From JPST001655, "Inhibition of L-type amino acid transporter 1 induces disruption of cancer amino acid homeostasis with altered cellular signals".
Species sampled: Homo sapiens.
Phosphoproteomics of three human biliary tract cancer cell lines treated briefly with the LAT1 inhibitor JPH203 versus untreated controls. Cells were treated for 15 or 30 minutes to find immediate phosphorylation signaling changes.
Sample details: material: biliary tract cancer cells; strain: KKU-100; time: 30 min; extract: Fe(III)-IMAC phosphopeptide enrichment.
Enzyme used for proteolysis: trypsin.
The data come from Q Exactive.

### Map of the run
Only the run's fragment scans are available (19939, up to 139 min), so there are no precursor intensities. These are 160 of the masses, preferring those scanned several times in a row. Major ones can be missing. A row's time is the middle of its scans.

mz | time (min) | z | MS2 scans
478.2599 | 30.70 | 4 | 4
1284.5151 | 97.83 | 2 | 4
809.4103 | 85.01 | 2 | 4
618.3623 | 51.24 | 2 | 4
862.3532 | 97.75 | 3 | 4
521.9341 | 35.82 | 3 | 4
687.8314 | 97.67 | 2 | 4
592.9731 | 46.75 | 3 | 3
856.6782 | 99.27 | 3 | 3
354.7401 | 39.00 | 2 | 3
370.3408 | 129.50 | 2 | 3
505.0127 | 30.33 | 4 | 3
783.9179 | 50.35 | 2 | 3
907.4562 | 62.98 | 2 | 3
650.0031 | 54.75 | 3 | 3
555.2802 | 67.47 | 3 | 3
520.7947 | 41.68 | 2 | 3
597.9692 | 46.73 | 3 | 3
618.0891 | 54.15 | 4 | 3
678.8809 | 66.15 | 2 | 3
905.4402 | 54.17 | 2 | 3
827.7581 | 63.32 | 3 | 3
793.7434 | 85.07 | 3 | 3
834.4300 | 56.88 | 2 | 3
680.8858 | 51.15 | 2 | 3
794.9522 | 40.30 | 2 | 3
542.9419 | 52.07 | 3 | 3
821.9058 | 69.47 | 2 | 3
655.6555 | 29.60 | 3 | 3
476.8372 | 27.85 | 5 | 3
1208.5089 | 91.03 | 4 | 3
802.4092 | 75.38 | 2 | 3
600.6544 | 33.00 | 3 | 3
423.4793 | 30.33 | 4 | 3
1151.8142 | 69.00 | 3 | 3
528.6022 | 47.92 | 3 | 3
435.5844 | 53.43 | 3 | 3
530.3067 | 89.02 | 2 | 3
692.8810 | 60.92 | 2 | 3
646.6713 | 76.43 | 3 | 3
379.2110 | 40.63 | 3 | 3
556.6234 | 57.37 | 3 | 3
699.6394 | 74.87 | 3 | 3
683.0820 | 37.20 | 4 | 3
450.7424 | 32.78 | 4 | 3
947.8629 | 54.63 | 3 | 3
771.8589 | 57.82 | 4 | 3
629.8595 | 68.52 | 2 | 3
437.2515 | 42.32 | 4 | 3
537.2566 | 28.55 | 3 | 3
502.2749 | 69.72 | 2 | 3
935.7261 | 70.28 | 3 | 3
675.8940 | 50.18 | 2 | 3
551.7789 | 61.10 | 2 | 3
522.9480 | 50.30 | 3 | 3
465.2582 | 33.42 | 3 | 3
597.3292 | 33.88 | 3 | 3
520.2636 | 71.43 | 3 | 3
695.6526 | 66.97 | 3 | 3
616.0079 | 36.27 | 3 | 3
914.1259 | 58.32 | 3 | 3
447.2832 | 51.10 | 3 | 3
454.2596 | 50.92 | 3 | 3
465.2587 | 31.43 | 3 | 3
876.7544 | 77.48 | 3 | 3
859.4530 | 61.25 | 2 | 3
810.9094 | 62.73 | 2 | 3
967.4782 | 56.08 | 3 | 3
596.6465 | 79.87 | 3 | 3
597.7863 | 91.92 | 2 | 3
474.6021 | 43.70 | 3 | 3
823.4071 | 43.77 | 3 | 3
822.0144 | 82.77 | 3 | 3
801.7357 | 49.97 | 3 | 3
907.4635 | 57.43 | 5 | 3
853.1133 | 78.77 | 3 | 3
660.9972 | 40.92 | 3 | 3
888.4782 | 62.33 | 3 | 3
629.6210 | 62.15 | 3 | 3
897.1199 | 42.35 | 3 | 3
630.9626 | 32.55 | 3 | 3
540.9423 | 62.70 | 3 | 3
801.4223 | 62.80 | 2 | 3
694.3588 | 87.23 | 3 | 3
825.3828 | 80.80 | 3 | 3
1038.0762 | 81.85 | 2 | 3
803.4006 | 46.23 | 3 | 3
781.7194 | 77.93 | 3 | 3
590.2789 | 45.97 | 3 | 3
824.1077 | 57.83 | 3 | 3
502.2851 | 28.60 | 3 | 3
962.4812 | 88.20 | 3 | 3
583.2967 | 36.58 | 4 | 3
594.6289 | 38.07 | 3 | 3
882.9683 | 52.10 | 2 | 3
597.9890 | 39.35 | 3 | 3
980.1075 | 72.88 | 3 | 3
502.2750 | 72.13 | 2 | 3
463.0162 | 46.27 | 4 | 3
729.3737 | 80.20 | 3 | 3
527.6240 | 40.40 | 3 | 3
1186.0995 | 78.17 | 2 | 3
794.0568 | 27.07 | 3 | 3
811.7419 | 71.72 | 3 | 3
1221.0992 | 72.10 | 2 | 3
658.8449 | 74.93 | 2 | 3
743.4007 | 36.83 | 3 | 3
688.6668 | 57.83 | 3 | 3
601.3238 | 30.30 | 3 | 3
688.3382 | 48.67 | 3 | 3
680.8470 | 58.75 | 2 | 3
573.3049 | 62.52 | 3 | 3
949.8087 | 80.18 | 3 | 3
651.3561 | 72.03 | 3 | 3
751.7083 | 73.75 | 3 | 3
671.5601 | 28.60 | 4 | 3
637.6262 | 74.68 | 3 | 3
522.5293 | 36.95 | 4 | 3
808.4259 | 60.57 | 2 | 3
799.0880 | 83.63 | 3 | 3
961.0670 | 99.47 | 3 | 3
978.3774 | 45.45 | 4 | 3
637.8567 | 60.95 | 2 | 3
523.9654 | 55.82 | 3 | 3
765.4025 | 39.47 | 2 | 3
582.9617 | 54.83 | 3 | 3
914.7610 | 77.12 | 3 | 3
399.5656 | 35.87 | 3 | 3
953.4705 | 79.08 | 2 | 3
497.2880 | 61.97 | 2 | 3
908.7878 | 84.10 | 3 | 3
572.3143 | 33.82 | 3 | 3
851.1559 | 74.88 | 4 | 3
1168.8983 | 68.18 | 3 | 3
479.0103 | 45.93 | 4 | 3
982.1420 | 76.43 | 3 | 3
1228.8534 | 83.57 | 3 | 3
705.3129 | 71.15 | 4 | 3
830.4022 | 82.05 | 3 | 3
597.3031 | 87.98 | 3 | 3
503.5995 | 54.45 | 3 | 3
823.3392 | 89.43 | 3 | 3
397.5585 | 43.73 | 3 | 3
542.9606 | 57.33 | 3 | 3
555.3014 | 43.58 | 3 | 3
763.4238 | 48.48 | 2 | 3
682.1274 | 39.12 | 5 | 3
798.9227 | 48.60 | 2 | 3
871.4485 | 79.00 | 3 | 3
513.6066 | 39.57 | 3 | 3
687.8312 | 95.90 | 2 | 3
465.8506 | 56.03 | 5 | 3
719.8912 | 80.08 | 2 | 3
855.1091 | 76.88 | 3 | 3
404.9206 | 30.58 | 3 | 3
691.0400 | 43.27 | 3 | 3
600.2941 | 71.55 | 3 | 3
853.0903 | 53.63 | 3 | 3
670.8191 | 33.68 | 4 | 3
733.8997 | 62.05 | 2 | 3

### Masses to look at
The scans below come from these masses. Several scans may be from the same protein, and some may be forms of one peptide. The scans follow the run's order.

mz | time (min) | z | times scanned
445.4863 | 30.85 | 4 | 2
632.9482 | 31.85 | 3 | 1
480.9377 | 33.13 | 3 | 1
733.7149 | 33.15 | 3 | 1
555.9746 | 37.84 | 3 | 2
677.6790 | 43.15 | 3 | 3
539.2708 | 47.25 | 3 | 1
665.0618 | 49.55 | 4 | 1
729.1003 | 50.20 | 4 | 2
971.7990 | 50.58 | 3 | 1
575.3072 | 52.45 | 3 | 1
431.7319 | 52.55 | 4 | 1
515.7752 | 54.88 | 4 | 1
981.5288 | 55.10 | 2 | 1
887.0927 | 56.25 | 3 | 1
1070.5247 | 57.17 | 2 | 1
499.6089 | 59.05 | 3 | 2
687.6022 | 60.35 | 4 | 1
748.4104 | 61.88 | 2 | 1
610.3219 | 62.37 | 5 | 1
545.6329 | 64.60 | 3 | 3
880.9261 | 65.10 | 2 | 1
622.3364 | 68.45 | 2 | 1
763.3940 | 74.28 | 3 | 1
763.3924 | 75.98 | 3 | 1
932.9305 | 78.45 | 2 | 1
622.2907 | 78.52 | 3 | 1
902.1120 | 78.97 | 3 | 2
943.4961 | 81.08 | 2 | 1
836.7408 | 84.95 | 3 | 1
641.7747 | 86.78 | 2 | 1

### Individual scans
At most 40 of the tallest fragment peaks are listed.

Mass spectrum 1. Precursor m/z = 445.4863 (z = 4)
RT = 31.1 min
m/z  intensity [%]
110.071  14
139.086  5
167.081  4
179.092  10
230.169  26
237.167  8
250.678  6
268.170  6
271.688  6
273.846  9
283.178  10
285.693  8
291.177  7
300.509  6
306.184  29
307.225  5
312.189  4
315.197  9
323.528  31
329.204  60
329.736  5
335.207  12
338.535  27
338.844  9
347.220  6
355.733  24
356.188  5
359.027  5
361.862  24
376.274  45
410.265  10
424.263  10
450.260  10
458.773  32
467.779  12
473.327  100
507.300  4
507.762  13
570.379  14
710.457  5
Matched peaks: 376.274 [y(1)], 473.327 [y(2)], 237.167 [y(2)++], 570.379 [y(3)], 285.693 [y(3)++], 271.688 [b(2)++], 710.457 [b(4)-H3PO4], 355.733 [b(4)-H3PO4++], 424.263 [b(5)-H3PO4++], 507.762 [b(6)-H3PO4++], 110.071 [Imm-H], 230.169 [whole tag]
Peptide: [TMT6plex]-RRVS[Phospho]HS[Phospho]PPPK[TMT6plex] (confidence 0.99)

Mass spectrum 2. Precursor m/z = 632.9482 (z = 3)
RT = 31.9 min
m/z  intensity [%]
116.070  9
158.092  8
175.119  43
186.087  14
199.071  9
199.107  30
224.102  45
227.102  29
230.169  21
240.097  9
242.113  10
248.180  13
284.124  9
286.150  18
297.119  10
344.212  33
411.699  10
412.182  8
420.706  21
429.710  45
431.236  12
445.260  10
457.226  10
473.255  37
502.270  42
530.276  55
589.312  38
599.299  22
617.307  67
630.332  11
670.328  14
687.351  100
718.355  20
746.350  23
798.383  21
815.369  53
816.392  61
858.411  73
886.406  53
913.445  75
Matched peaks: 175.119 [y(1)], 431.236 [y(3)], 502.270 [y(4)], 630.332 [y(5)], 687.351 [y(6)], 816.392 [y(7)], 913.445 [y(8)], 457.226 [y(8)++], 344.212 [b(1)], 473.255 [b(2)], 530.276 [b(3)], 617.307 [b(4)], 746.350 [b(5)], 158.092 [y(1)-NH3], 286.150 [y(2)-NH3], 670.328 [y(6)-NH3], 798.383 [y(7)-H2O], 599.299 [b(4)-H2O], 815.369 [b(6)-H3PO4], 886.406 [b(7)-H3PO4], 445.260 [a(2)], 589.312 [a(4)], 718.355 [a(5)], 186.087 [int. GQ], 199.107 [int. PE-CO], 227.102 [int. PE], 284.124 [int. PEG], 412.182 [int. PEGQ], 230.169 [whole tag]
Peptide: [TMT6plex]-NEGSES[Phospho]APEGQAQQR (confidence 0.99)

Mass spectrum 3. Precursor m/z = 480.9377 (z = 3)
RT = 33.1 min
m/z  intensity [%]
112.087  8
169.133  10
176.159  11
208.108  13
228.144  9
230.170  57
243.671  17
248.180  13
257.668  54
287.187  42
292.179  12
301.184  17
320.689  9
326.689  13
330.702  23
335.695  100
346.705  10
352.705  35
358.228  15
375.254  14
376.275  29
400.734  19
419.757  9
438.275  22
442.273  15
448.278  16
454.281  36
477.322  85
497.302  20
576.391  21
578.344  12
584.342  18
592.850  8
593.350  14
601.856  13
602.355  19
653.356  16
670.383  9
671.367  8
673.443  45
Matched peaks: 376.275 [y(1)], 477.322 [y(2)], 576.391 [y(3)], 673.443 [y(4)], 358.228 [b(1)], 257.668 [b(2)++], 301.184 [b(3)++], 497.302 [b(2)-NH3], 292.179 [b(3)-H2O++], 670.383 [b(4)-H3PO4], 335.695 [b(4)-H3PO4++], 448.278 [parent-H3PO4+++], 112.087 [Imm-R-NH3], 230.170 [whole tag]
Peptide: [TMT6plex]-QRSS[Phospho]PVTK[TMT6plex] (confidence 0.85); alternatively [TMT6plex]-QRS[Phospho]SPVTK[TMT6plex] (confidence 0.15)

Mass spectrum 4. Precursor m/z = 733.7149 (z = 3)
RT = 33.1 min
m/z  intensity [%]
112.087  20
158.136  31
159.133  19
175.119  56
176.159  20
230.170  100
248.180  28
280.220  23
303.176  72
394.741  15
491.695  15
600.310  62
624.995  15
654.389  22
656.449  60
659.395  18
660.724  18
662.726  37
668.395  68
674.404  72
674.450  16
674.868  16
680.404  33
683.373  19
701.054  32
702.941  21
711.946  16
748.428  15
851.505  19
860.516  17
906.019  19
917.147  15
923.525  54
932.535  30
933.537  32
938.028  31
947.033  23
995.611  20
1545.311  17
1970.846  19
Matched peaks: 175.119 [y(1)], 303.176 [y(2)], 600.310 [y(5)], 656.449 [b(2)-H3PO4], 701.054 [parent-H3PO4+++], 112.087 [Imm-R-NH3], 230.170 [whole tag]
Peptide: [TMT6plex]-K[TMT6plex]S[Phospho]PHSK[TMT6plex]S[Phospho]PAEQR (confidence 0.50); alternatively [TMT6plex]-K[TMT6plex]SPHS[Phospho]K[TMT6plex]S[Phospho]PAEQR (confidence 0.35); alternatively [TMT6plex]-K[TMT6plex]S[Phospho]PHS[Phospho]K[TMT6plex]SPAEQR (confidence 0.05)

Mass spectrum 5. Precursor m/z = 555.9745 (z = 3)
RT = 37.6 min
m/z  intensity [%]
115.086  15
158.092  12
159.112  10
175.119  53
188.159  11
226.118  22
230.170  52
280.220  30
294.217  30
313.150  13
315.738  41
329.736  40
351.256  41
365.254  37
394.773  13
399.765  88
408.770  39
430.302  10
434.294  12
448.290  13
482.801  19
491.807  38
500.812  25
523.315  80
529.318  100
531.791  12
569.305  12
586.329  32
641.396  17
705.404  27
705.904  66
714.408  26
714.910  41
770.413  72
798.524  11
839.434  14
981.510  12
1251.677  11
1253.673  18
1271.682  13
Matched peaks: 175.119 [y(1)], 586.329 [y(5)], 770.413 [y(7)], 294.217 [b(1)++], 329.736 [b(2)++], 365.254 [b(3)++], 158.092 [y(1)-NH3], 569.305 [y(5)-NH3], 839.434 [y(8)-H3PO4], 981.510 [y(10)-H3PO4], 798.524 [b(4)-H3PO4], 399.765 [b(4)-H3PO4++], 448.290 [b(5)-H3PO4++], 491.807 [b(6)-H3PO4++], 531.791 [b(6)-H2O++], 523.315 [parent-H3PO4+++], 226.118 [int. PQ], 313.150 [int. SPQ], 230.170 [whole tag]
Peptide: [TMT6plex]-K[TMT6plex]AAS[Phospho]PSPQSVR (confidence 0.99)

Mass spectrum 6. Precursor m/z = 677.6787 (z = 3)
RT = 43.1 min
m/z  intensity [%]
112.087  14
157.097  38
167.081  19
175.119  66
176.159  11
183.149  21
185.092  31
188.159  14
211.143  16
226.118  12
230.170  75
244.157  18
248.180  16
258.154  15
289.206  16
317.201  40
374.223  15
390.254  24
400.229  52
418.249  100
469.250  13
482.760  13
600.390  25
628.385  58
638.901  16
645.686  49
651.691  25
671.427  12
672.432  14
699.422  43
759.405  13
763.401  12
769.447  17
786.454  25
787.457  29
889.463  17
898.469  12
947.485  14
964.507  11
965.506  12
Matched peaks: 175.119 [y(1)], 400.229 [y(3)], 317.201 [b(1)], 418.249 [b(2)], 628.385 [b(4)], 699.422 [b(5)], 786.454 [b(6)], 469.250 [y(4)-H3PO4], 289.206 [a(1)], 390.254 [a(2)], 600.390 [a(4)], 671.427 [a(5)], 157.097 [int. SP-CO], 167.081 [int. SP-H2O], 183.149 [int. PL-CO], 185.092 [int. SP], 211.143 [int. PL], 226.118 [int. PQ], 112.087 [Imm-R-NH3], 230.170 [whole tag]
Peptide: [TMT6plex]-STPLASPSPSPGRS[Phospho]PQR (confidence 0.85); alternatively [TMT6plex]-STPLASPS[Phospho]PSPGRSPQR (confidence 0.10)

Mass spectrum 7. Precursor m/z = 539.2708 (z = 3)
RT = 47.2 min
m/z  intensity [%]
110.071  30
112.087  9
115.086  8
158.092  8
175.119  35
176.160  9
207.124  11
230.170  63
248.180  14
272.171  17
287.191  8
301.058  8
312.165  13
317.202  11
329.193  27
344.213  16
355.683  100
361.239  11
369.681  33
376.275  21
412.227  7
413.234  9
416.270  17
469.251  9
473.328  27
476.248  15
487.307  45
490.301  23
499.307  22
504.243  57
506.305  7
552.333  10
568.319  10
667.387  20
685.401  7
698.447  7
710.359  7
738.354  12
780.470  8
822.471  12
Matched peaks: 175.119 [y(1)], 329.193 [y(3)], 344.213 [b(1)], 504.243 [b(2)], 738.354 [b(4)], 369.681 [b(4)++], 158.092 [y(1)-NH3], 312.165 [y(3)-NH3], 412.227 [y(4)-H3PO4], 469.251 [y(5)-H3PO4], 568.319 [y(6)-H3PO4], 667.387 [y(7)-H3PO4], 780.470 [y(8)-H3PO4], 476.248 [a(2)], 710.359 [a(4)], 110.071 [Imm-H], 112.087 [Imm-R-NH3], 230.170 [whole tag]
Peptide: [TMT6plex]-NC[Carbamidomethyl]PHIVVGT[Phospho]PGR (confidence 0.99)

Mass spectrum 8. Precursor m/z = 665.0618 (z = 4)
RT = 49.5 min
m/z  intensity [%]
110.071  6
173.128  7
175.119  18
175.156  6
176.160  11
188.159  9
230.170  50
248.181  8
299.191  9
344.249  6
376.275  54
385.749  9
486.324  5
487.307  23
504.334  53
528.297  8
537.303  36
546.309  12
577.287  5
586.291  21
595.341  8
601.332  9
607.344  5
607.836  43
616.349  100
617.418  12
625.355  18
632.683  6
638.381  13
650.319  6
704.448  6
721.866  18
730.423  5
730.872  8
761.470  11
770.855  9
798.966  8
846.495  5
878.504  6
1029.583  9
Matched peaks: 376.275 [y(1)], 504.334 [y(2)], 617.418 [y(3)], 704.448 [y(4)], 761.470 [y(5)], 586.291 [b(6)++], 650.319 [b(7)++], 486.324 [y(2)-H2O], 487.307 [y(2)-NH3], 385.749 [b(3)-H3PO4++], 537.303 [b(6)-H3PO4++], 577.287 [b(6)-H2O++], 601.332 [b(7)-H3PO4++], 770.855 [b(10)-H3PO4++], 230.170 [whole tag]
Peptide: [TMT6plex]-K[TMT6plex]NS[Phospho]STDQGS[Phospho]DEEGSLQK[TMT6plex] (confidence 0.80); alternatively [TMT6plex]-K[TMT6plex]NSS[Phospho]TDQGS[Phospho]DEEGSLQK[TMT6plex] (confidence 0.10); alternatively [TMT6plex]-K[TMT6plex]NSST[Phospho]DQGS[Phospho]DEEGSLQK[TMT6plex] (confidence 0.05)

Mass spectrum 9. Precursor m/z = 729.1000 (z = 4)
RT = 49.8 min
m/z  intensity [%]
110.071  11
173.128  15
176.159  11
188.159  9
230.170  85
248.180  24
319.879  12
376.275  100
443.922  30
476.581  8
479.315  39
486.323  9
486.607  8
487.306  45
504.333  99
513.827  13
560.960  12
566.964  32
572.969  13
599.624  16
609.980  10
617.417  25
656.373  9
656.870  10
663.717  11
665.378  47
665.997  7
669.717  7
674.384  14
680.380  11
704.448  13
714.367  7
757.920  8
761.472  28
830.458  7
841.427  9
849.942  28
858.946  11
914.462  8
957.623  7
Matched peaks: 376.275 [y(1)], 504.333 [y(2)], 617.417 [y(3)], 957.623 [b(4)], 479.315 [b(4)++], 319.879 [b(4)+++], 674.384 [b(8)++], 486.323 [y(2)-H2O], 487.306 [y(2)-NH3], 513.827 [b(5)-H2O++], 665.378 [b(8)-H2O++], 757.920 [b(10)-H2O++], 858.946 [b(12)-H3PO4++], 230.170 [whole tag]
Peptide: [TMT6plex]-VRK[TMT6plex]N[Deamidated]SSTDQGS[Phospho]DEEGS[Phospho]LQK[TMT6plex] (confidence 0.60)

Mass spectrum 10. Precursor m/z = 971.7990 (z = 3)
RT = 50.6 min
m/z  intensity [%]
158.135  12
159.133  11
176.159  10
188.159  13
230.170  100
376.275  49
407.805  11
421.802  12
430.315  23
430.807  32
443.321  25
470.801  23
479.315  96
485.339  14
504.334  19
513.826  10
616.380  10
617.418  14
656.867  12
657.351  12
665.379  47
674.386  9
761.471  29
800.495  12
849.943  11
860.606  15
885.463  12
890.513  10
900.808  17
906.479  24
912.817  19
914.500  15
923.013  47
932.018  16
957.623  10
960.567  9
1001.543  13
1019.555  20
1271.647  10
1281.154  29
Matched peaks: 376.275 [y(1)], 504.334 [y(2)], 617.418 [y(3)], 761.471 [y(5)], 890.513 [y(6)], 1019.555 [y(7)], 485.339 [b(2)], 421.802 [b(3)++], 957.623 [b(4)], 479.315 [b(4)++], 1001.543 [y(7)-H2O], 470.801 [b(4)-NH3++], 513.826 [b(5)-H3PO4++], 665.379 [b(8)-H3PO4++], 230.170 [whole tag]
Peptide: [TMT6plex]-VRK[TMT6plex]N[Deamidated]S[Phospho]STDQGS[Phospho]DEEGSLQK[TMT6plex] (confidence 0.90)

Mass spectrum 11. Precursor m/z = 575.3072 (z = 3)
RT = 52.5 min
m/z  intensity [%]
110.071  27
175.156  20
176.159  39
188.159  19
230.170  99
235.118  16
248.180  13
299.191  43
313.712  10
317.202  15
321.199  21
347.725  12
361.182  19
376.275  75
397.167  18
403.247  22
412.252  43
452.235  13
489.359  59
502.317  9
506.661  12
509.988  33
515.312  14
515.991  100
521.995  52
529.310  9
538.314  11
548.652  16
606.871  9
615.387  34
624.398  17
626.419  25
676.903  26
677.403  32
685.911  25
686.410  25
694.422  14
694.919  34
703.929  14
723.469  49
Matched peaks: 376.275 [y(1)], 489.359 [y(2)], 626.419 [y(3)], 313.712 [y(3)++], 723.469 [y(4)], 397.167 [b(1)], 361.182 [b(4)++], 615.387 [y(9)-H3PO4++], 452.235 [b(6)-H3PO4++], 110.071 [Imm-H], 230.170 [whole tag]
Peptide: [TMT6plex]-S[Phospho]PARIS[Phospho]PHIK[TMT6plex] (confidence 0.99)

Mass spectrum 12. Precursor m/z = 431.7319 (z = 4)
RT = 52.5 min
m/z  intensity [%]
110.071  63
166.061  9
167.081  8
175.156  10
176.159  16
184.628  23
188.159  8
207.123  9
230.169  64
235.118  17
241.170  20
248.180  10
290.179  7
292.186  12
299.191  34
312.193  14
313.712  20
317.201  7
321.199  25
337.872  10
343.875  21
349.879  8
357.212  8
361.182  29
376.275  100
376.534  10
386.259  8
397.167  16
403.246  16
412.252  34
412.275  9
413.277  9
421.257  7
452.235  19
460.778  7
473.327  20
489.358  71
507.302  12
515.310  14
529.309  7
The same neutral mass as scan 11, in a different charge state and at about the same time. The peaks in common include that scan's b(1), b(4)++, y(1), y(2) and y(3)++.
Matched peaks: 376.275 [y(1)], 489.358 [y(2)], 313.712 [y(3)++], 397.167 [b(1)], 361.182 [b(4)++], 312.193 [b(4)-H3PO4++], 452.235 [b(6)-H3PO4++], 207.123 [int. PH-CO], 235.118 [int. PH], 110.071 [Imm-H], 230.169 [whole tag]
Peptide: [TMT6plex]-S[Phospho]PARIS[Phospho]PHIK[TMT6plex] (confidence 0.99)

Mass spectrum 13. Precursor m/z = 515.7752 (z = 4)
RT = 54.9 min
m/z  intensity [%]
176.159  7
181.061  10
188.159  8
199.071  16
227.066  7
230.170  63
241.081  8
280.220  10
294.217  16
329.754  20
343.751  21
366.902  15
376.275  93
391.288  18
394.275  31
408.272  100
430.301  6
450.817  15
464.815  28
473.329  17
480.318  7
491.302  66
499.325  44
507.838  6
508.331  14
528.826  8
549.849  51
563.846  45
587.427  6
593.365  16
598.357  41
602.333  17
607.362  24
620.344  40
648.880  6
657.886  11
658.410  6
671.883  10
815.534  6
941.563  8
Matched peaks: 376.275 [y(1)], 491.302 [y(2)], 620.344 [y(3)], 587.427 [b(1)], 294.217 [b(1)++], 343.751 [b(2)++], 815.534 [b(3)], 408.272 [b(3)++], 464.815 [b(4)++], 602.333 [y(3)-H2O], 499.325 [b(5)-H3PO4++], 563.846 [b(6)-H3PO4++], 607.362 [b(7)-H3PO4++], 671.883 [b(8)-H3PO4++], 230.170 [whole tag]
Peptide: [TMT6plex]-K[TMT6plex]VELS[Phospho]ESEEDK[TMT6plex] (confidence 0.90); alternatively [TMT6plex]-K[TMT6plex]VELSES[Phospho]EEDK[TMT6plex] (confidence 0.10)

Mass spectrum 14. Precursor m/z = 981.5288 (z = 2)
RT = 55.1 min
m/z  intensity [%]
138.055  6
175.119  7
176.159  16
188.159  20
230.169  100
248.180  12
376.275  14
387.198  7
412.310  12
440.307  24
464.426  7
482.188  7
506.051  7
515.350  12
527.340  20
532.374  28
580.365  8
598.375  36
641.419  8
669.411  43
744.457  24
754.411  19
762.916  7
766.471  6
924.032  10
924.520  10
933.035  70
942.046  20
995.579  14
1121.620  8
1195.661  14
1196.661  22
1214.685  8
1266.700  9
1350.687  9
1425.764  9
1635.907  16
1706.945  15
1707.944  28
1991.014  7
Matched peaks: 376.275 [y(1)], 532.374 [y(2)], 744.457 [y(4)], 440.307 [b(2)], 527.340 [b(3)], 598.375 [b(4)], 669.411 [b(5)], 766.471 [b(6)], 515.350 [y(2)-NH3], 1195.661 [y(9)-H3PO4], 1266.700 [y(10)-H3PO4], 580.365 [b(4)-H2O], 412.310 [a(2)], 641.419 [a(5)], 230.169 [whole tag]
Peptide: [TMT6plex]-PLSAAPVEGS[Phospho]PDRK[TMT6plex] (confidence 0.99)

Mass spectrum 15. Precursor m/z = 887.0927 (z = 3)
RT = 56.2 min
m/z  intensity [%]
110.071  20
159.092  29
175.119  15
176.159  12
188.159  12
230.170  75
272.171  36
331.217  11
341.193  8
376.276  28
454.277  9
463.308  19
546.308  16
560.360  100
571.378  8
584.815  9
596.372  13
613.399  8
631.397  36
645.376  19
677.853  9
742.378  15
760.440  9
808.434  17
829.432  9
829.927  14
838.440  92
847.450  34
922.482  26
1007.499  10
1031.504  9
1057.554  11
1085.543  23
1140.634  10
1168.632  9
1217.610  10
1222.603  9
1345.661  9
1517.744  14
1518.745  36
Matched peaks: 376.276 [y(1)], 463.308 [y(2)], 560.360 [y(3)], 631.397 [y(4)], 760.440 [y(5)], 1007.499 [y(7)], 613.399 [b(4)], 272.171 [y(3)-NH3++], 596.372 [b(4)-NH3], 1168.632 [b(11)-H3PO4], 584.815 [b(11)-H3PO4++], 677.853 [b(12)-H3PO4++], 742.378 [b(13)-H3PO4++], 341.193 [int. RPS], 159.092 [Imm-W], 230.170 [whole tag]
Peptide: [TMT6plex]-AGVRPSSS[Phospho]GSAWEAC[Carbamidomethyl]SEAPSK[TMT6plex] (confidence 0.25); alternatively [TMT6plex]-AGVRPSS[Phospho]SGSAWEAC[Carbamidomethyl]SEAPSK[TMT6plex] (confidence 0.25); alternatively [TMT6plex]-AGVRPS[Phospho]SSGSAWEAC[Carbamidomethyl]SEAPSK[TMT6plex] (confidence 0.25); alternatively [TMT6plex]-AGVRPSSSGS[Phospho]AWEAC[Carbamidomethyl]SEAPSK[TMT6plex] (confidence 0.20)

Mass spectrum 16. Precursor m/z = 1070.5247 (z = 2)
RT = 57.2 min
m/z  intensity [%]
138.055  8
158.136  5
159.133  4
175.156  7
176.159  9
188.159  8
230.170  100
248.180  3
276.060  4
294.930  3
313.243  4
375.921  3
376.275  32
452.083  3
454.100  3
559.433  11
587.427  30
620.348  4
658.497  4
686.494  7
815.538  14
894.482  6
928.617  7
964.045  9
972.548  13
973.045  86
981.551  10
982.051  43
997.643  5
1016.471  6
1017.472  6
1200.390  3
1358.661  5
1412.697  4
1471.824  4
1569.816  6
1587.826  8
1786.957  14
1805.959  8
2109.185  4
Compared with scan 13, this peptide measures about 79.96 Da heavier. Shared peaks include that scan's b(1), b(3), y(1) and y(3).
Matched peaks: 376.275 [y(1)], 620.348 [y(3)], 587.427 [b(1)], 686.494 [b(2)], 815.538 [b(3)], 928.617 [b(4)], 997.643 [b(5)-H3PO4], 559.433 [a(1)], 658.497 [a(2)], 230.170 [whole tag]
Peptide: [TMT6plex]-K[TMT6plex]VELS[Phospho]ES[Phospho]EEDK[TMT6plex] (confidence 0.99)

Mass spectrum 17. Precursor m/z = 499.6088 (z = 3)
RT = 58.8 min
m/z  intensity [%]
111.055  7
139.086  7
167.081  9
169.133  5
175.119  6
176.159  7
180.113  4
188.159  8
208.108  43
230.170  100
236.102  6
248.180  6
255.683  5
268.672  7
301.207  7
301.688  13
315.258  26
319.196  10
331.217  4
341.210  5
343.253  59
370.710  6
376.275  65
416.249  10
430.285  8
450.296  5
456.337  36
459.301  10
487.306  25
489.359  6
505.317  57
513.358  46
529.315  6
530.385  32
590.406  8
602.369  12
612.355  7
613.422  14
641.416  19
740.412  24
Matched peaks: 376.275 [y(1)], 505.317 [y(2)], 602.369 [y(3)], 301.688 [y(3)++], 343.253 [b(1)], 456.337 [b(2)], 513.358 [b(3)], 641.416 [b(4)], 487.306 [y(2)-H2O], 315.258 [a(1)], 613.422 [a(4)], 230.170 [whole tag]
Peptide: [TMT6plex]-ILGQSS[Phospho]PEK[TMT6plex] (confidence 0.80); alternatively [TMT6plex]-ILGQS[Phospho]SPEK[TMT6plex] (confidence 0.20)

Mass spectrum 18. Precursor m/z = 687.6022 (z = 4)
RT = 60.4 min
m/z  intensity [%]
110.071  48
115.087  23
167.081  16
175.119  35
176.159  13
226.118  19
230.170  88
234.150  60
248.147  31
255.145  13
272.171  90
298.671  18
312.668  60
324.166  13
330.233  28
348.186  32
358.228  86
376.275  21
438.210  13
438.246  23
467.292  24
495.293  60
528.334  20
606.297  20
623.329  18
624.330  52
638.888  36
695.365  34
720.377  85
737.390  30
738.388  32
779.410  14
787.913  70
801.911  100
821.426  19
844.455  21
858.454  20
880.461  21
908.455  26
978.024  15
Matched peaks: 175.119 [y(1)], 272.171 [y(2)], 358.228 [b(1)], 248.147 [b(2)++], 624.330 [b(3)], 312.668 [b(3)++], 695.365 [b(4)], 348.186 [b(4)++], 737.390 [b(11)++], 801.911 [b(12)++], 858.454 [b(13)++], 255.145 [y(2)-NH3], 438.246 [y(4)-H3PO4], 623.329 [y(6)-H3PO4], 720.377 [y(7)-H3PO4], 821.426 [y(8)-H3PO4], 978.024 [y(18)-H3PO4++], 330.233 [a(1)], 467.292 [a(2)], 226.118 [int. PQ], 110.071 [Imm-H], 230.170 [whole tag]
Peptide: [TMT6plex]-QHEAPSNRPLNELLTPQGPS[Phospho]PR (confidence 0.95)

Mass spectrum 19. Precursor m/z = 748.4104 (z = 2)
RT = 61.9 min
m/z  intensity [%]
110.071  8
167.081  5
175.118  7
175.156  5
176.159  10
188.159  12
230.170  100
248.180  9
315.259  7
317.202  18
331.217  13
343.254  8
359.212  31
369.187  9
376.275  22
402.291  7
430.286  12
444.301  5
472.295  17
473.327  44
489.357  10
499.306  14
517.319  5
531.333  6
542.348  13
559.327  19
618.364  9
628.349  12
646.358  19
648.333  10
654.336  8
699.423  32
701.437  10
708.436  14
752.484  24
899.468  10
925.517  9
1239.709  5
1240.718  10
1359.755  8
Matched peaks: 376.275 [y(1)], 473.327 [y(2)], 359.212 [b(1)], 472.295 [b(2)], 559.327 [b(3)], 646.358 [b(4)], 542.348 [y(3)-H3PO4], 752.484 [y(5)-H3PO4], 628.349 [b(4)-H2O], 925.517 [b(7)-H3PO4], 331.217 [a(1)], 444.301 [a(2)], 531.333 [a(3)], 618.364 [a(4)], 699.423 [parent-H3PO4++], 230.170 [whole tag]
Peptide: [TMT6plex]-ELSSPIS[Phospho]PK[TMT6plex] (confidence 0.99)

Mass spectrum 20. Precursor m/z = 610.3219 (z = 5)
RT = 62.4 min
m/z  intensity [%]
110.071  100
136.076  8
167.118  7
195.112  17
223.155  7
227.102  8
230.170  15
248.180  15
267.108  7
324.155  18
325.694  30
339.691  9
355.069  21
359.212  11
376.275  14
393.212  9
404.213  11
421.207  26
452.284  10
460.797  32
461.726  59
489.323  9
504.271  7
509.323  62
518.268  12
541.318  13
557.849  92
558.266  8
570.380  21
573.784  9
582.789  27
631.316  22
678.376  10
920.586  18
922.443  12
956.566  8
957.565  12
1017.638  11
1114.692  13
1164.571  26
Matched peaks: no assignments
Peptide: unassigned

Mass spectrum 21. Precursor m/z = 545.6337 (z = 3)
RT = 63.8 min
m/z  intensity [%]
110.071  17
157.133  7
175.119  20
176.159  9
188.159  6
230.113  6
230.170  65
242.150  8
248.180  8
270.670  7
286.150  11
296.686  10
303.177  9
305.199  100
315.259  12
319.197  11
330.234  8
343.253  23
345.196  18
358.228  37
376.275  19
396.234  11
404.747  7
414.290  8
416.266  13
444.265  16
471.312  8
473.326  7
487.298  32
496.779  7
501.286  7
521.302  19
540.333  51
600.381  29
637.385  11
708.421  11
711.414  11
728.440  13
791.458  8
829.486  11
Matched peaks: 175.119 [y(1)], 303.177 [y(2)], 487.298 [y(4)], 600.381 [y(5)], 728.440 [y(6)], 829.486 [y(7)], 358.228 [b(1)], 471.312 [b(2)], 286.150 [y(2)-NH3], 711.414 [y(6)-NH3], 540.333 [b(3)-H3PO4], 637.385 [b(4)-H3PO4], 708.421 [b(5)-H3PO4], 330.234 [a(1)], 230.170 [whole tag]
Peptide: [TMT6plex]-QLS[Phospho]PATQLAIQR (confidence 0.99)

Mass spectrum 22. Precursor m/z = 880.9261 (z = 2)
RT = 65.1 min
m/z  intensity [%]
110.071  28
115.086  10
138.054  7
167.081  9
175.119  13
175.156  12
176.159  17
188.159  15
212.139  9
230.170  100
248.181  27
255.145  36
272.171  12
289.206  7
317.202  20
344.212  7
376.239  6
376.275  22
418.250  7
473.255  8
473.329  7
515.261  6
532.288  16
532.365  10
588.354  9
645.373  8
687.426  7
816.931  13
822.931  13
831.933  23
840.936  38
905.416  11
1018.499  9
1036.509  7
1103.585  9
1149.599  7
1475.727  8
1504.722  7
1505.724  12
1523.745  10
Matched peaks: 175.119 [y(1)], 272.171 [y(2)], 532.288 [y(4)], 645.373 [y(5)], 1103.585 [y(11)], 317.202 [b(1)], 255.145 [y(2)-NH3], 515.261 [y(4)-NH3], 473.255 [b(3)-H3PO4], 905.416 [b(9)-H3PO4], 1018.499 [b(10)-H3PO4], 289.206 [a(1)], 376.239 [a(2)], 831.933 [parent-H3PO4++], 230.170 [whole tag]
Peptide: [TMT6plex]-SSS[Phospho]SSSGGGLLPYPR (confidence 0.45); alternatively [TMT6plex]-SS[Phospho]SSSSGGGLLPYPR (confidence 0.30); alternatively [TMT6plex]-SSSS[Phospho]SSGGGLLPYPR (confidence 0.25)

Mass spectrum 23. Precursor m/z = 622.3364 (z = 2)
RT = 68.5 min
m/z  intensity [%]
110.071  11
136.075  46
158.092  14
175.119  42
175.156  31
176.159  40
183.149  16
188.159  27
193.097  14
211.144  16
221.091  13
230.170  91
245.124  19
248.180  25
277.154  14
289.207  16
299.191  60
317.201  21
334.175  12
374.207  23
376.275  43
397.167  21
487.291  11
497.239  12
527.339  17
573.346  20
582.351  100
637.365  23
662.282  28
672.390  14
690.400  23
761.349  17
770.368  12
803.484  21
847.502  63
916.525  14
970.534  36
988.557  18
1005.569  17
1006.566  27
Matched peaks: 175.119 [y(1)], 637.365 [y(5)], 847.502 [y(7)], 397.167 [b(1)], 770.368 [b(4)], 158.092 [y(1)-NH3], 245.124 [y(2)-NH3], 672.390 [b(4)-H3PO4], 573.346 [parent-H3PO4++], 374.207 [int. PLY], 487.291 [int. PLYL], 136.075 [Imm-Y], 230.170 [whole tag]
Peptide: [TMT6plex]-S[Phospho]PLYLVSR (confidence 0.99)

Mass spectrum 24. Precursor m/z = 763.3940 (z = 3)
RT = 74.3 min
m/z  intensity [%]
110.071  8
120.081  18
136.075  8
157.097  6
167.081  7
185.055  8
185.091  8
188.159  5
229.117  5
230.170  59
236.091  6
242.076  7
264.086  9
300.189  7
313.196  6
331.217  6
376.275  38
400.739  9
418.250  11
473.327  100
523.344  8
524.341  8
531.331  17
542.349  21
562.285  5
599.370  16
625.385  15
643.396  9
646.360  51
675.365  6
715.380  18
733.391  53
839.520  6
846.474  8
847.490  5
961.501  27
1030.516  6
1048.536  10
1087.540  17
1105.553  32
Matched peaks: 376.275 [y(1)], 473.327 [y(2)], 331.217 [b(1)], 418.250 [b(2)], 531.331 [b(3)], 646.360 [b(4)], 733.391 [b(5)], 846.474 [b(6)], 961.501 [b(7)], 1048.536 [b(8)], 1105.553 [b(9)], 542.349 [y(3)-H3PO4], 643.396 [y(4)-H3PO4], 715.380 [b(5)-H2O], 1030.516 [b(8)-H2O], 1087.540 [b(9)-H2O], 157.097 [int. GV], 229.117 [int. ID], 230.170 [whole tag]
Peptide: [TMT6plex]-TSIDSIDSGVELTTS[Phospho]PK[TMT6plex] (confidence 0.95)

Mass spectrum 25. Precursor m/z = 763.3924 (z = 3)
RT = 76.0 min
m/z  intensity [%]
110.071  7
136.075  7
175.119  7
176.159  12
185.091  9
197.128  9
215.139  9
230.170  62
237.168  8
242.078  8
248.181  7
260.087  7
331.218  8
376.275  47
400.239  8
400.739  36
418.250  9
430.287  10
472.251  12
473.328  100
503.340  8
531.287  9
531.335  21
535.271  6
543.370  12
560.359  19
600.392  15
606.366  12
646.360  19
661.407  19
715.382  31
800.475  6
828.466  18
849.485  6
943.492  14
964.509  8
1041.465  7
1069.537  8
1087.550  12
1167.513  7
Same precursor as scan 24, but 2 min later. A modification may sit on another residue here, which would move the fragments between the two sites. Recurring here: that scan's b(1), b(2), b(3), b(4), y(1) and y(2).
Matched peaks: 376.275 [y(1)], 473.328 [y(2)], 237.168 [y(2)++], 560.359 [y(3)], 661.407 [y(4)], 331.218 [b(1)], 418.250 [b(2)], 531.335 [b(3)], 646.360 [b(4)], 1041.465 [b(7)], 400.239 [b(2)-H2O], 715.382 [b(5)-H3PO4], 828.466 [b(6)-H3PO4], 943.492 [b(7)-H3PO4], 1087.550 [b(9)-H3PO4], 1167.513 [b(9)-H2O], 503.340 [a(3)], 185.091 [int. SP], 197.128 [int. LT-H2O], 215.139 [int. LT], 242.078 [int. DSG-H2O], 260.087 [int. DSG], 230.170 [whole tag]
Peptide: [TMT6plex]-TSIDS[Phospho]IDSGVELTTSPK[TMT6plex] (confidence 0.99)

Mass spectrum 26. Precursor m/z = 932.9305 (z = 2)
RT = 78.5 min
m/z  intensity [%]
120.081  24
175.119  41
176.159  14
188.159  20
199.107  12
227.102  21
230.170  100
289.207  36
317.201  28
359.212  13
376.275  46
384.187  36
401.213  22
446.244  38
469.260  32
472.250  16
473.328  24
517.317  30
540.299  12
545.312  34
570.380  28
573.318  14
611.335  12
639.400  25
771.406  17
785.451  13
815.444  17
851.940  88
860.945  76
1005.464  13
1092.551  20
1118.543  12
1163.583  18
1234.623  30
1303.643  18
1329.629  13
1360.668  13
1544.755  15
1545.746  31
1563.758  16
Matched peaks: 175.119 [y(1)], 401.213 [y(3)], 472.250 [y(4)], 785.451 [y(7)], 1092.551 [y(9)], 1163.583 [y(10)], 1234.623 [y(11)], 317.201 [b(1)], 384.187 [y(3)-NH3], 1303.643 [y(12)-H3PO4], 289.207 [a(1)], 120.081 [Imm-F], 230.170 [whole tag]
Peptide: [TMT6plex]-SM[Oxidation]S[Phospho]AAFC[Carbamidomethyl]SLLAPER (confidence 0.98)

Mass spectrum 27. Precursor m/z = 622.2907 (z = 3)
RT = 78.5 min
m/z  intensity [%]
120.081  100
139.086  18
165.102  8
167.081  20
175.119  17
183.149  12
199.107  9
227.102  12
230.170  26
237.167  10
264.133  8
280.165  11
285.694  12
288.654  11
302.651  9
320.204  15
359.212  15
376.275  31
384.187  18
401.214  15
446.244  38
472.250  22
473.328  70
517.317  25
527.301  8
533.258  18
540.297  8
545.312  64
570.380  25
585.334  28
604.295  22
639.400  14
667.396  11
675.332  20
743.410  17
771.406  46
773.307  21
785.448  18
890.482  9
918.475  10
Same neutral mass as scan 26, at another charge and at about the same time. Shared peaks include scan 26's y(1), y(3), y(4) and y(7).
Matched peaks: 175.119 [y(1)], 401.214 [y(3)], 472.250 [y(4)], 585.334 [y(5)], 785.448 [y(7)], 773.307 [b(5)], 384.187 [y(3)-NH3], 533.258 [b(3)-H3PO4], 604.295 [b(4)-H3PO4], 675.332 [b(5)-H3PO4], 120.081 [Imm-F], 230.170 [whole tag]
Peptide: [TMT6plex]-SM[Oxidation]S[Phospho]AAFC[Carbamidomethyl]SLLAPER (confidence 0.60); alternatively [TMT6plex]-S[Phospho]M[Oxidation]SAAFC[Carbamidomethyl]SLLAPER (confidence 0.35)

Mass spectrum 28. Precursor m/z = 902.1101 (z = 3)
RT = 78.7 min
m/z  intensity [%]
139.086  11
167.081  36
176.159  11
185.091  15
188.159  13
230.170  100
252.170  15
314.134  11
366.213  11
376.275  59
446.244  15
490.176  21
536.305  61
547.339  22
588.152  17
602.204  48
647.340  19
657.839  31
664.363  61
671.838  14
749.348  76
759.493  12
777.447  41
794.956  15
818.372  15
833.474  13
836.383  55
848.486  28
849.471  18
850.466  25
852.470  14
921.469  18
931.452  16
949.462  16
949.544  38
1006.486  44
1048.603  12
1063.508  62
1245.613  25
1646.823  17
Matched peaks: 376.275 [y(1)], 536.305 [y(2)], 664.363 [y(3)], 777.447 [y(4)], 848.486 [y(5)], 1048.603 [y(7)], 446.244 [b(2)], 749.348 [b(5)], 836.383 [b(6)], 949.462 [b(7)], 1006.486 [b(8)], 1063.508 [b(9)], 647.340 [y(3)-NH3], 818.372 [b(6)-H2O], 931.452 [b(7)-H2O], 1245.613 [b(11)-H3PO4], 921.469 [a(7)], 167.081 [int. PS-H2O], 185.091 [int. PS], 314.134 [int. PSE], 230.170 [whole tag]
Peptide: [TMT6plex]-SESTDSLGGLS[Phospho]PSEVTAIQC[Carbamidomethyl]K[TMT6plex] (confidence 0.98)

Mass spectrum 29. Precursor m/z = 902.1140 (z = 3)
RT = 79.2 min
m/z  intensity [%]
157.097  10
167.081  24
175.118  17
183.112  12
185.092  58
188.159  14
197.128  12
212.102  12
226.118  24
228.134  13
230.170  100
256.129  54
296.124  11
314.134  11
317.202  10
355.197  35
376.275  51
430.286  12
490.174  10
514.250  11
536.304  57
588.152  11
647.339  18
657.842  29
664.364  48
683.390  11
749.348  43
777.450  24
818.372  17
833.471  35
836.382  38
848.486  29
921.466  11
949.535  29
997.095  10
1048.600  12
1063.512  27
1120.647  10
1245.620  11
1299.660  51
The same precursor as scan 28. Shared peaks include that scan's b(6), b(9), y(1), y(2), y(3), y(4), y(5) and y(7).
Matched peaks: 376.275 [y(1)], 536.304 [y(2)], 664.364 [y(3)], 777.450 [y(4)], 848.486 [y(5)], 949.535 [y(6)], 1048.600 [y(7)], 317.202 [b(1)], 749.348 [b(5)], 836.382 [b(6)], 1063.512 [b(9)], 647.339 [y(3)-NH3], 818.372 [b(6)-H2O], 1245.620 [b(11)-H3PO4], 157.097 [int. PS-CO], 167.081 [int. PS-H2O], 185.092 [int. PS], 228.134 [int. LGG], 296.124 [int. PSE-H2O], 314.134 [int. PSE], 514.250 [int. PSEVT], 230.170 [whole tag]
Peptide: [TMT6plex]-SESTDSLGGLS[Phospho]PSEVTAIQC[Carbamidomethyl]K[TMT6plex] (confidence 0.90); alternatively [TMT6plex]-SESTDSLGGLSPS[Phospho]EVTAIQC[Carbamidomethyl]K[TMT6plex] (confidence 0.10)

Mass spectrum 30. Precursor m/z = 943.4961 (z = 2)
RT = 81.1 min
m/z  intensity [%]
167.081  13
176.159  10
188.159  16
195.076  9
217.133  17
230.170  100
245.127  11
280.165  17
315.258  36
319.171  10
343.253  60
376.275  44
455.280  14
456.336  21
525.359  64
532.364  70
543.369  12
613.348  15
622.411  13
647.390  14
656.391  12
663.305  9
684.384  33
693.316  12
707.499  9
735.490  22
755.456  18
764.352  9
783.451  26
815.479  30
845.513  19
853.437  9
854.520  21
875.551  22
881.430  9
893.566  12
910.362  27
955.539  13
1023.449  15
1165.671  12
Matched peaks: 376.275 [y(1)], 532.364 [y(3)], 647.390 [y(4)], 815.479 [y(6)], 343.253 [b(1)], 456.336 [b(2)], 955.539 [y(8)-H3PO4], 1165.671 [y(10)-H3PO4], 525.359 [b(3)-H3PO4], 622.411 [b(4)-H3PO4], 735.490 [b(5)-H3PO4], 315.258 [a(1)], 230.170 [whole tag]
Peptide: [TMT6plex]-LIS[Phospho]PLAS[Phospho]PADGVK[TMT6plex] (confidence 0.99)

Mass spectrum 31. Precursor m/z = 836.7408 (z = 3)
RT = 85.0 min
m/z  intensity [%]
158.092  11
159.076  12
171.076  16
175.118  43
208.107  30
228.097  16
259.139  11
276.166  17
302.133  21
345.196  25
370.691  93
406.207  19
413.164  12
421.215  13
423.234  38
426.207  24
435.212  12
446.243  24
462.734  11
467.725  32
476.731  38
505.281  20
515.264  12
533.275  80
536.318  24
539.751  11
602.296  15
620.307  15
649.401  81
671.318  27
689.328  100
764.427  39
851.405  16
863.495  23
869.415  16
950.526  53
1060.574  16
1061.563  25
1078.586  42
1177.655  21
Matched peaks: 175.118 [y(1)], 276.166 [y(2)], 423.234 [y(3)], 536.318 [y(4)], 649.401 [y(5)], 764.427 [y(6)], 863.495 [y(7)], 950.526 [y(8)], 1078.586 [y(9)], 1177.655 [y(10)], 345.196 [b(1)], 446.243 [b(2)], 533.275 [b(3)], 620.307 [b(4)], 158.092 [y(1)-NH3], 259.139 [y(2)-NH3], 406.207 [y(3)-NH3], 1060.574 [y(9)-H2O], 1061.563 [y(9)-NH3], 515.264 [b(3)-H2O], 602.296 [b(4)-H2O], 689.328 [b(5)-H3PO4], 505.281 [a(3)], 159.076 [int. TG], 302.133 [int. SVD]
Peptide: [TMT6plex]-DTSSS[Phospho]PTTGSTVQSVDLIFTR (confidence 0.90)

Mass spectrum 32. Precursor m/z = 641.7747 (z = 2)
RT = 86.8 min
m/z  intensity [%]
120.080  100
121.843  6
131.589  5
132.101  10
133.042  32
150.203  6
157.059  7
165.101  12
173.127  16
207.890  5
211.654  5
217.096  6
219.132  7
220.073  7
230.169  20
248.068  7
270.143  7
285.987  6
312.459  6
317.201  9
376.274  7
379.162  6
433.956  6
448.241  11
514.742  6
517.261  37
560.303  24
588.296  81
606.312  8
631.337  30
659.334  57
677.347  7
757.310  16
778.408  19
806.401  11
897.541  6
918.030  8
Matched peaks: 132.101 [y(1)], 219.132 [y(2)], 379.162 [y(3)], 317.201 [b(1)], 448.241 [b(2)], 757.310 [b(5)], 517.261 [b(3)-H3PO4], 588.296 [b(4)-H3PO4], 659.334 [b(5)-H3PO4], 806.401 [b(6)-H3PO4], 220.073 [int. C[Carbamidomethyl]S-CO], 248.068 [int. C[Carbamidomethyl]S], 120.080 [Imm-F], 133.042 [Imm-C(cam)], 230.169 [whole tag]
Peptide: [TMT6plex]-SMS[Phospho]AAFC[Carbamidomethyl]SL (confidence 0.99)

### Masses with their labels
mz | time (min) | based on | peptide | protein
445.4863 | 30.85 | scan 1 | [TMT6plex]-RRVS[Phospho]HS[Phospho]PPPK[TMT6plex] | SRRM1
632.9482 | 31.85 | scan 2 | [TMT6plex]-NEGSES[Phospho]APEGQAQQR | YBX1
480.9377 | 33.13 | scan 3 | [TMT6plex]-QRSS[Phospho]PVTK[TMT6plex] (site uncertain) | SRRM1
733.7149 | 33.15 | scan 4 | [TMT6plex]-K[TMT6plex]S[Phospho]PHSK[TMT6plex]S[Phospho]PAEQR (site uncertain) | ARAF
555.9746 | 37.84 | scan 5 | [TMT6plex]-K[TMT6plex]AAS[Phospho]PSPQSVR | SRRM1
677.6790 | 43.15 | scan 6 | [TMT6plex]-STPLASPSPSPGRS[Phospho]PQR (site uncertain) | AHCTF1
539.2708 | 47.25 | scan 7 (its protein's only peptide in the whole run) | [TMT6plex]-NC[Carbamidomethyl]PHIVVGT[Phospho]PGR | DDX39B (rests on one peptide)
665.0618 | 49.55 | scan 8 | [TMT6plex]-K[TMT6plex]NS[Phospho]STDQGS[Phospho]DEEGSLQK[TMT6plex] (site uncertain) | GTF3C1
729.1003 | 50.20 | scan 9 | [TMT6plex]-VRK[TMT6plex]N[Deamidated]SSTDQGS[Phospho]DEEGS[Phospho]LQK[TMT6plex] (uncertain) | GTF3C1, if the peptide is right
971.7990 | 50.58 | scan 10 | [TMT6plex]-VRK[TMT6plex]N[Deamidated]S[Phospho]STDQGS[Phospho]DEEGSLQK[TMT6plex] | GTF3C1
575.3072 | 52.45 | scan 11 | [TMT6plex]-S[Phospho]PARIS[Phospho]PHIK[TMT6plex] | ARID4A
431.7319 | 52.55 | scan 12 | [TMT6plex]-S[Phospho]PARIS[Phospho]PHIK[TMT6plex] | ARID4A
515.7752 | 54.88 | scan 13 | [TMT6plex]-K[TMT6plex]VELS[Phospho]ESEEDK[TMT6plex] (site uncertain) | SRRM1
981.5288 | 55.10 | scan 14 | [TMT6plex]-PLSAAPVEGS[Phospho]PDRK[TMT6plex] | RAB11FIP5
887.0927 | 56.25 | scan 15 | [TMT6plex]-AGVRPSSS[Phospho]GSAWEAC[Carbamidomethyl]SEAPSK[TMT6plex] (site uncertain) | GTF3C1
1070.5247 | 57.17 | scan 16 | [TMT6plex]-K[TMT6plex]VELS[Phospho]ES[Phospho]EEDK[TMT6plex] | SRRM1
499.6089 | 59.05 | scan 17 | [TMT6plex]-ILGQSS[Phospho]PEK[TMT6plex] (site uncertain) | ARID4A
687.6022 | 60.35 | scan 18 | [TMT6plex]-QHEAPSNRPLNELLTPQGPS[Phospho]PR | ARAF
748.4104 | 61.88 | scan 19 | [TMT6plex]-ELSSPIS[Phospho]PK[TMT6plex] | MAP1A
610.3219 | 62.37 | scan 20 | unassigned | -
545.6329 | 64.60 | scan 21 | [TMT6plex]-QLS[Phospho]PATQLAIQR | C14orf93
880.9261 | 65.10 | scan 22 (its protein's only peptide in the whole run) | [TMT6plex]-SSS[Phospho]SSSGGGLLPYPR (site uncertain) | ZFC3H1 (rests on one peptide)
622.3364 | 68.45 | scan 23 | [TMT6plex]-S[Phospho]PLYLVSR | AHCTF1
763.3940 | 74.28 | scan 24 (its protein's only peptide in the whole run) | [TMT6plex]-TSIDSIDSGVELTTS[Phospho]PK[TMT6plex] | SLC16A6 (rests on one peptide)
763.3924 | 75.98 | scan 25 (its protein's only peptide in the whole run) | [TMT6plex]-TSIDS[Phospho]IDSGVELTTSPK[TMT6plex] | SLC16A6 (rests on one peptide)
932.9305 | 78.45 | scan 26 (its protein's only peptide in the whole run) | [TMT6plex]-SM[Oxidation]S[Phospho]AAFC[Carbamidomethyl]SLLAPER | RIN1 (rests on one peptide)
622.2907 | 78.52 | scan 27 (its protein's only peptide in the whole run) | [TMT6plex]-SM[Oxidation]S[Phospho]AAFC[Carbamidomethyl]SLLAPER (site uncertain) | RIN1 (rests on one peptide)
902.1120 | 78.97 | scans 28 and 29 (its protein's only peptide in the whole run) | [TMT6plex]-SESTDSLGGLS[Phospho]PSEVTAIQC[Carbamidomethyl]K[TMT6plex] | MCM3AP (rests on one peptide)
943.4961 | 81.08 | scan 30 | [TMT6plex]-LIS[Phospho]PLAS[Phospho]PADGVK[TMT6plex] | AHCTF1
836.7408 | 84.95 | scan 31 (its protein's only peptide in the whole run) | [TMT6plex]-DTSSS[Phospho]PTTGSTVQSVDLIFTR | RWDD2B (rests on one peptide)
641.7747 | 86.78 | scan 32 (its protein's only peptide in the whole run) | [TMT6plex]-SMS[Phospho]AAFC[Carbamidomethyl]SL | RIN1 (rests on one peptide)

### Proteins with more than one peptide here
- Scans 1, 3, 5, 13 and 16: 4 peptides of Serine/arginine repetitive matrix protein 1 (SRRM1, Q8IYB3). These scans cover residues 459-469, 633-650 and 735-745 of its 904 residues.
- Scans 4 and 18: 2 peptides of Serine/threonine-protein kinase A-Raf (ARAF, P10398). These scans cover residues 167-188 and 268-279 of its 606 residues.
- Scans 6, 23 and 30: 3 peptides of Protein ELYS (AHCTF1, Q8WYP5). These scans cover residues 1142-1149, 1209-1225 and 2220-2232 of its 2266 residues.
- Scans 8, 10 and 15: 3 peptides of General transcription factor 3C polypeptide 1 (GTF3C1, Q12789). These scans cover residues 839-859 and 1058-1076 of its 2109 residues. Scan 9 may belong here too.
- Scans 11, 12 and 17: 2 peptides of AT-rich interactive domain-containing protein 4A (ARID4A, P29374). These scans cover residues 859-867 and 1140-1149 of its 1257 residues.
- Scans 26, 27 and 32: 2 peptides of Ras and Rab interactor 1 (RIN1, Q13671). These scans cover residues 349-362 of its 783 residues.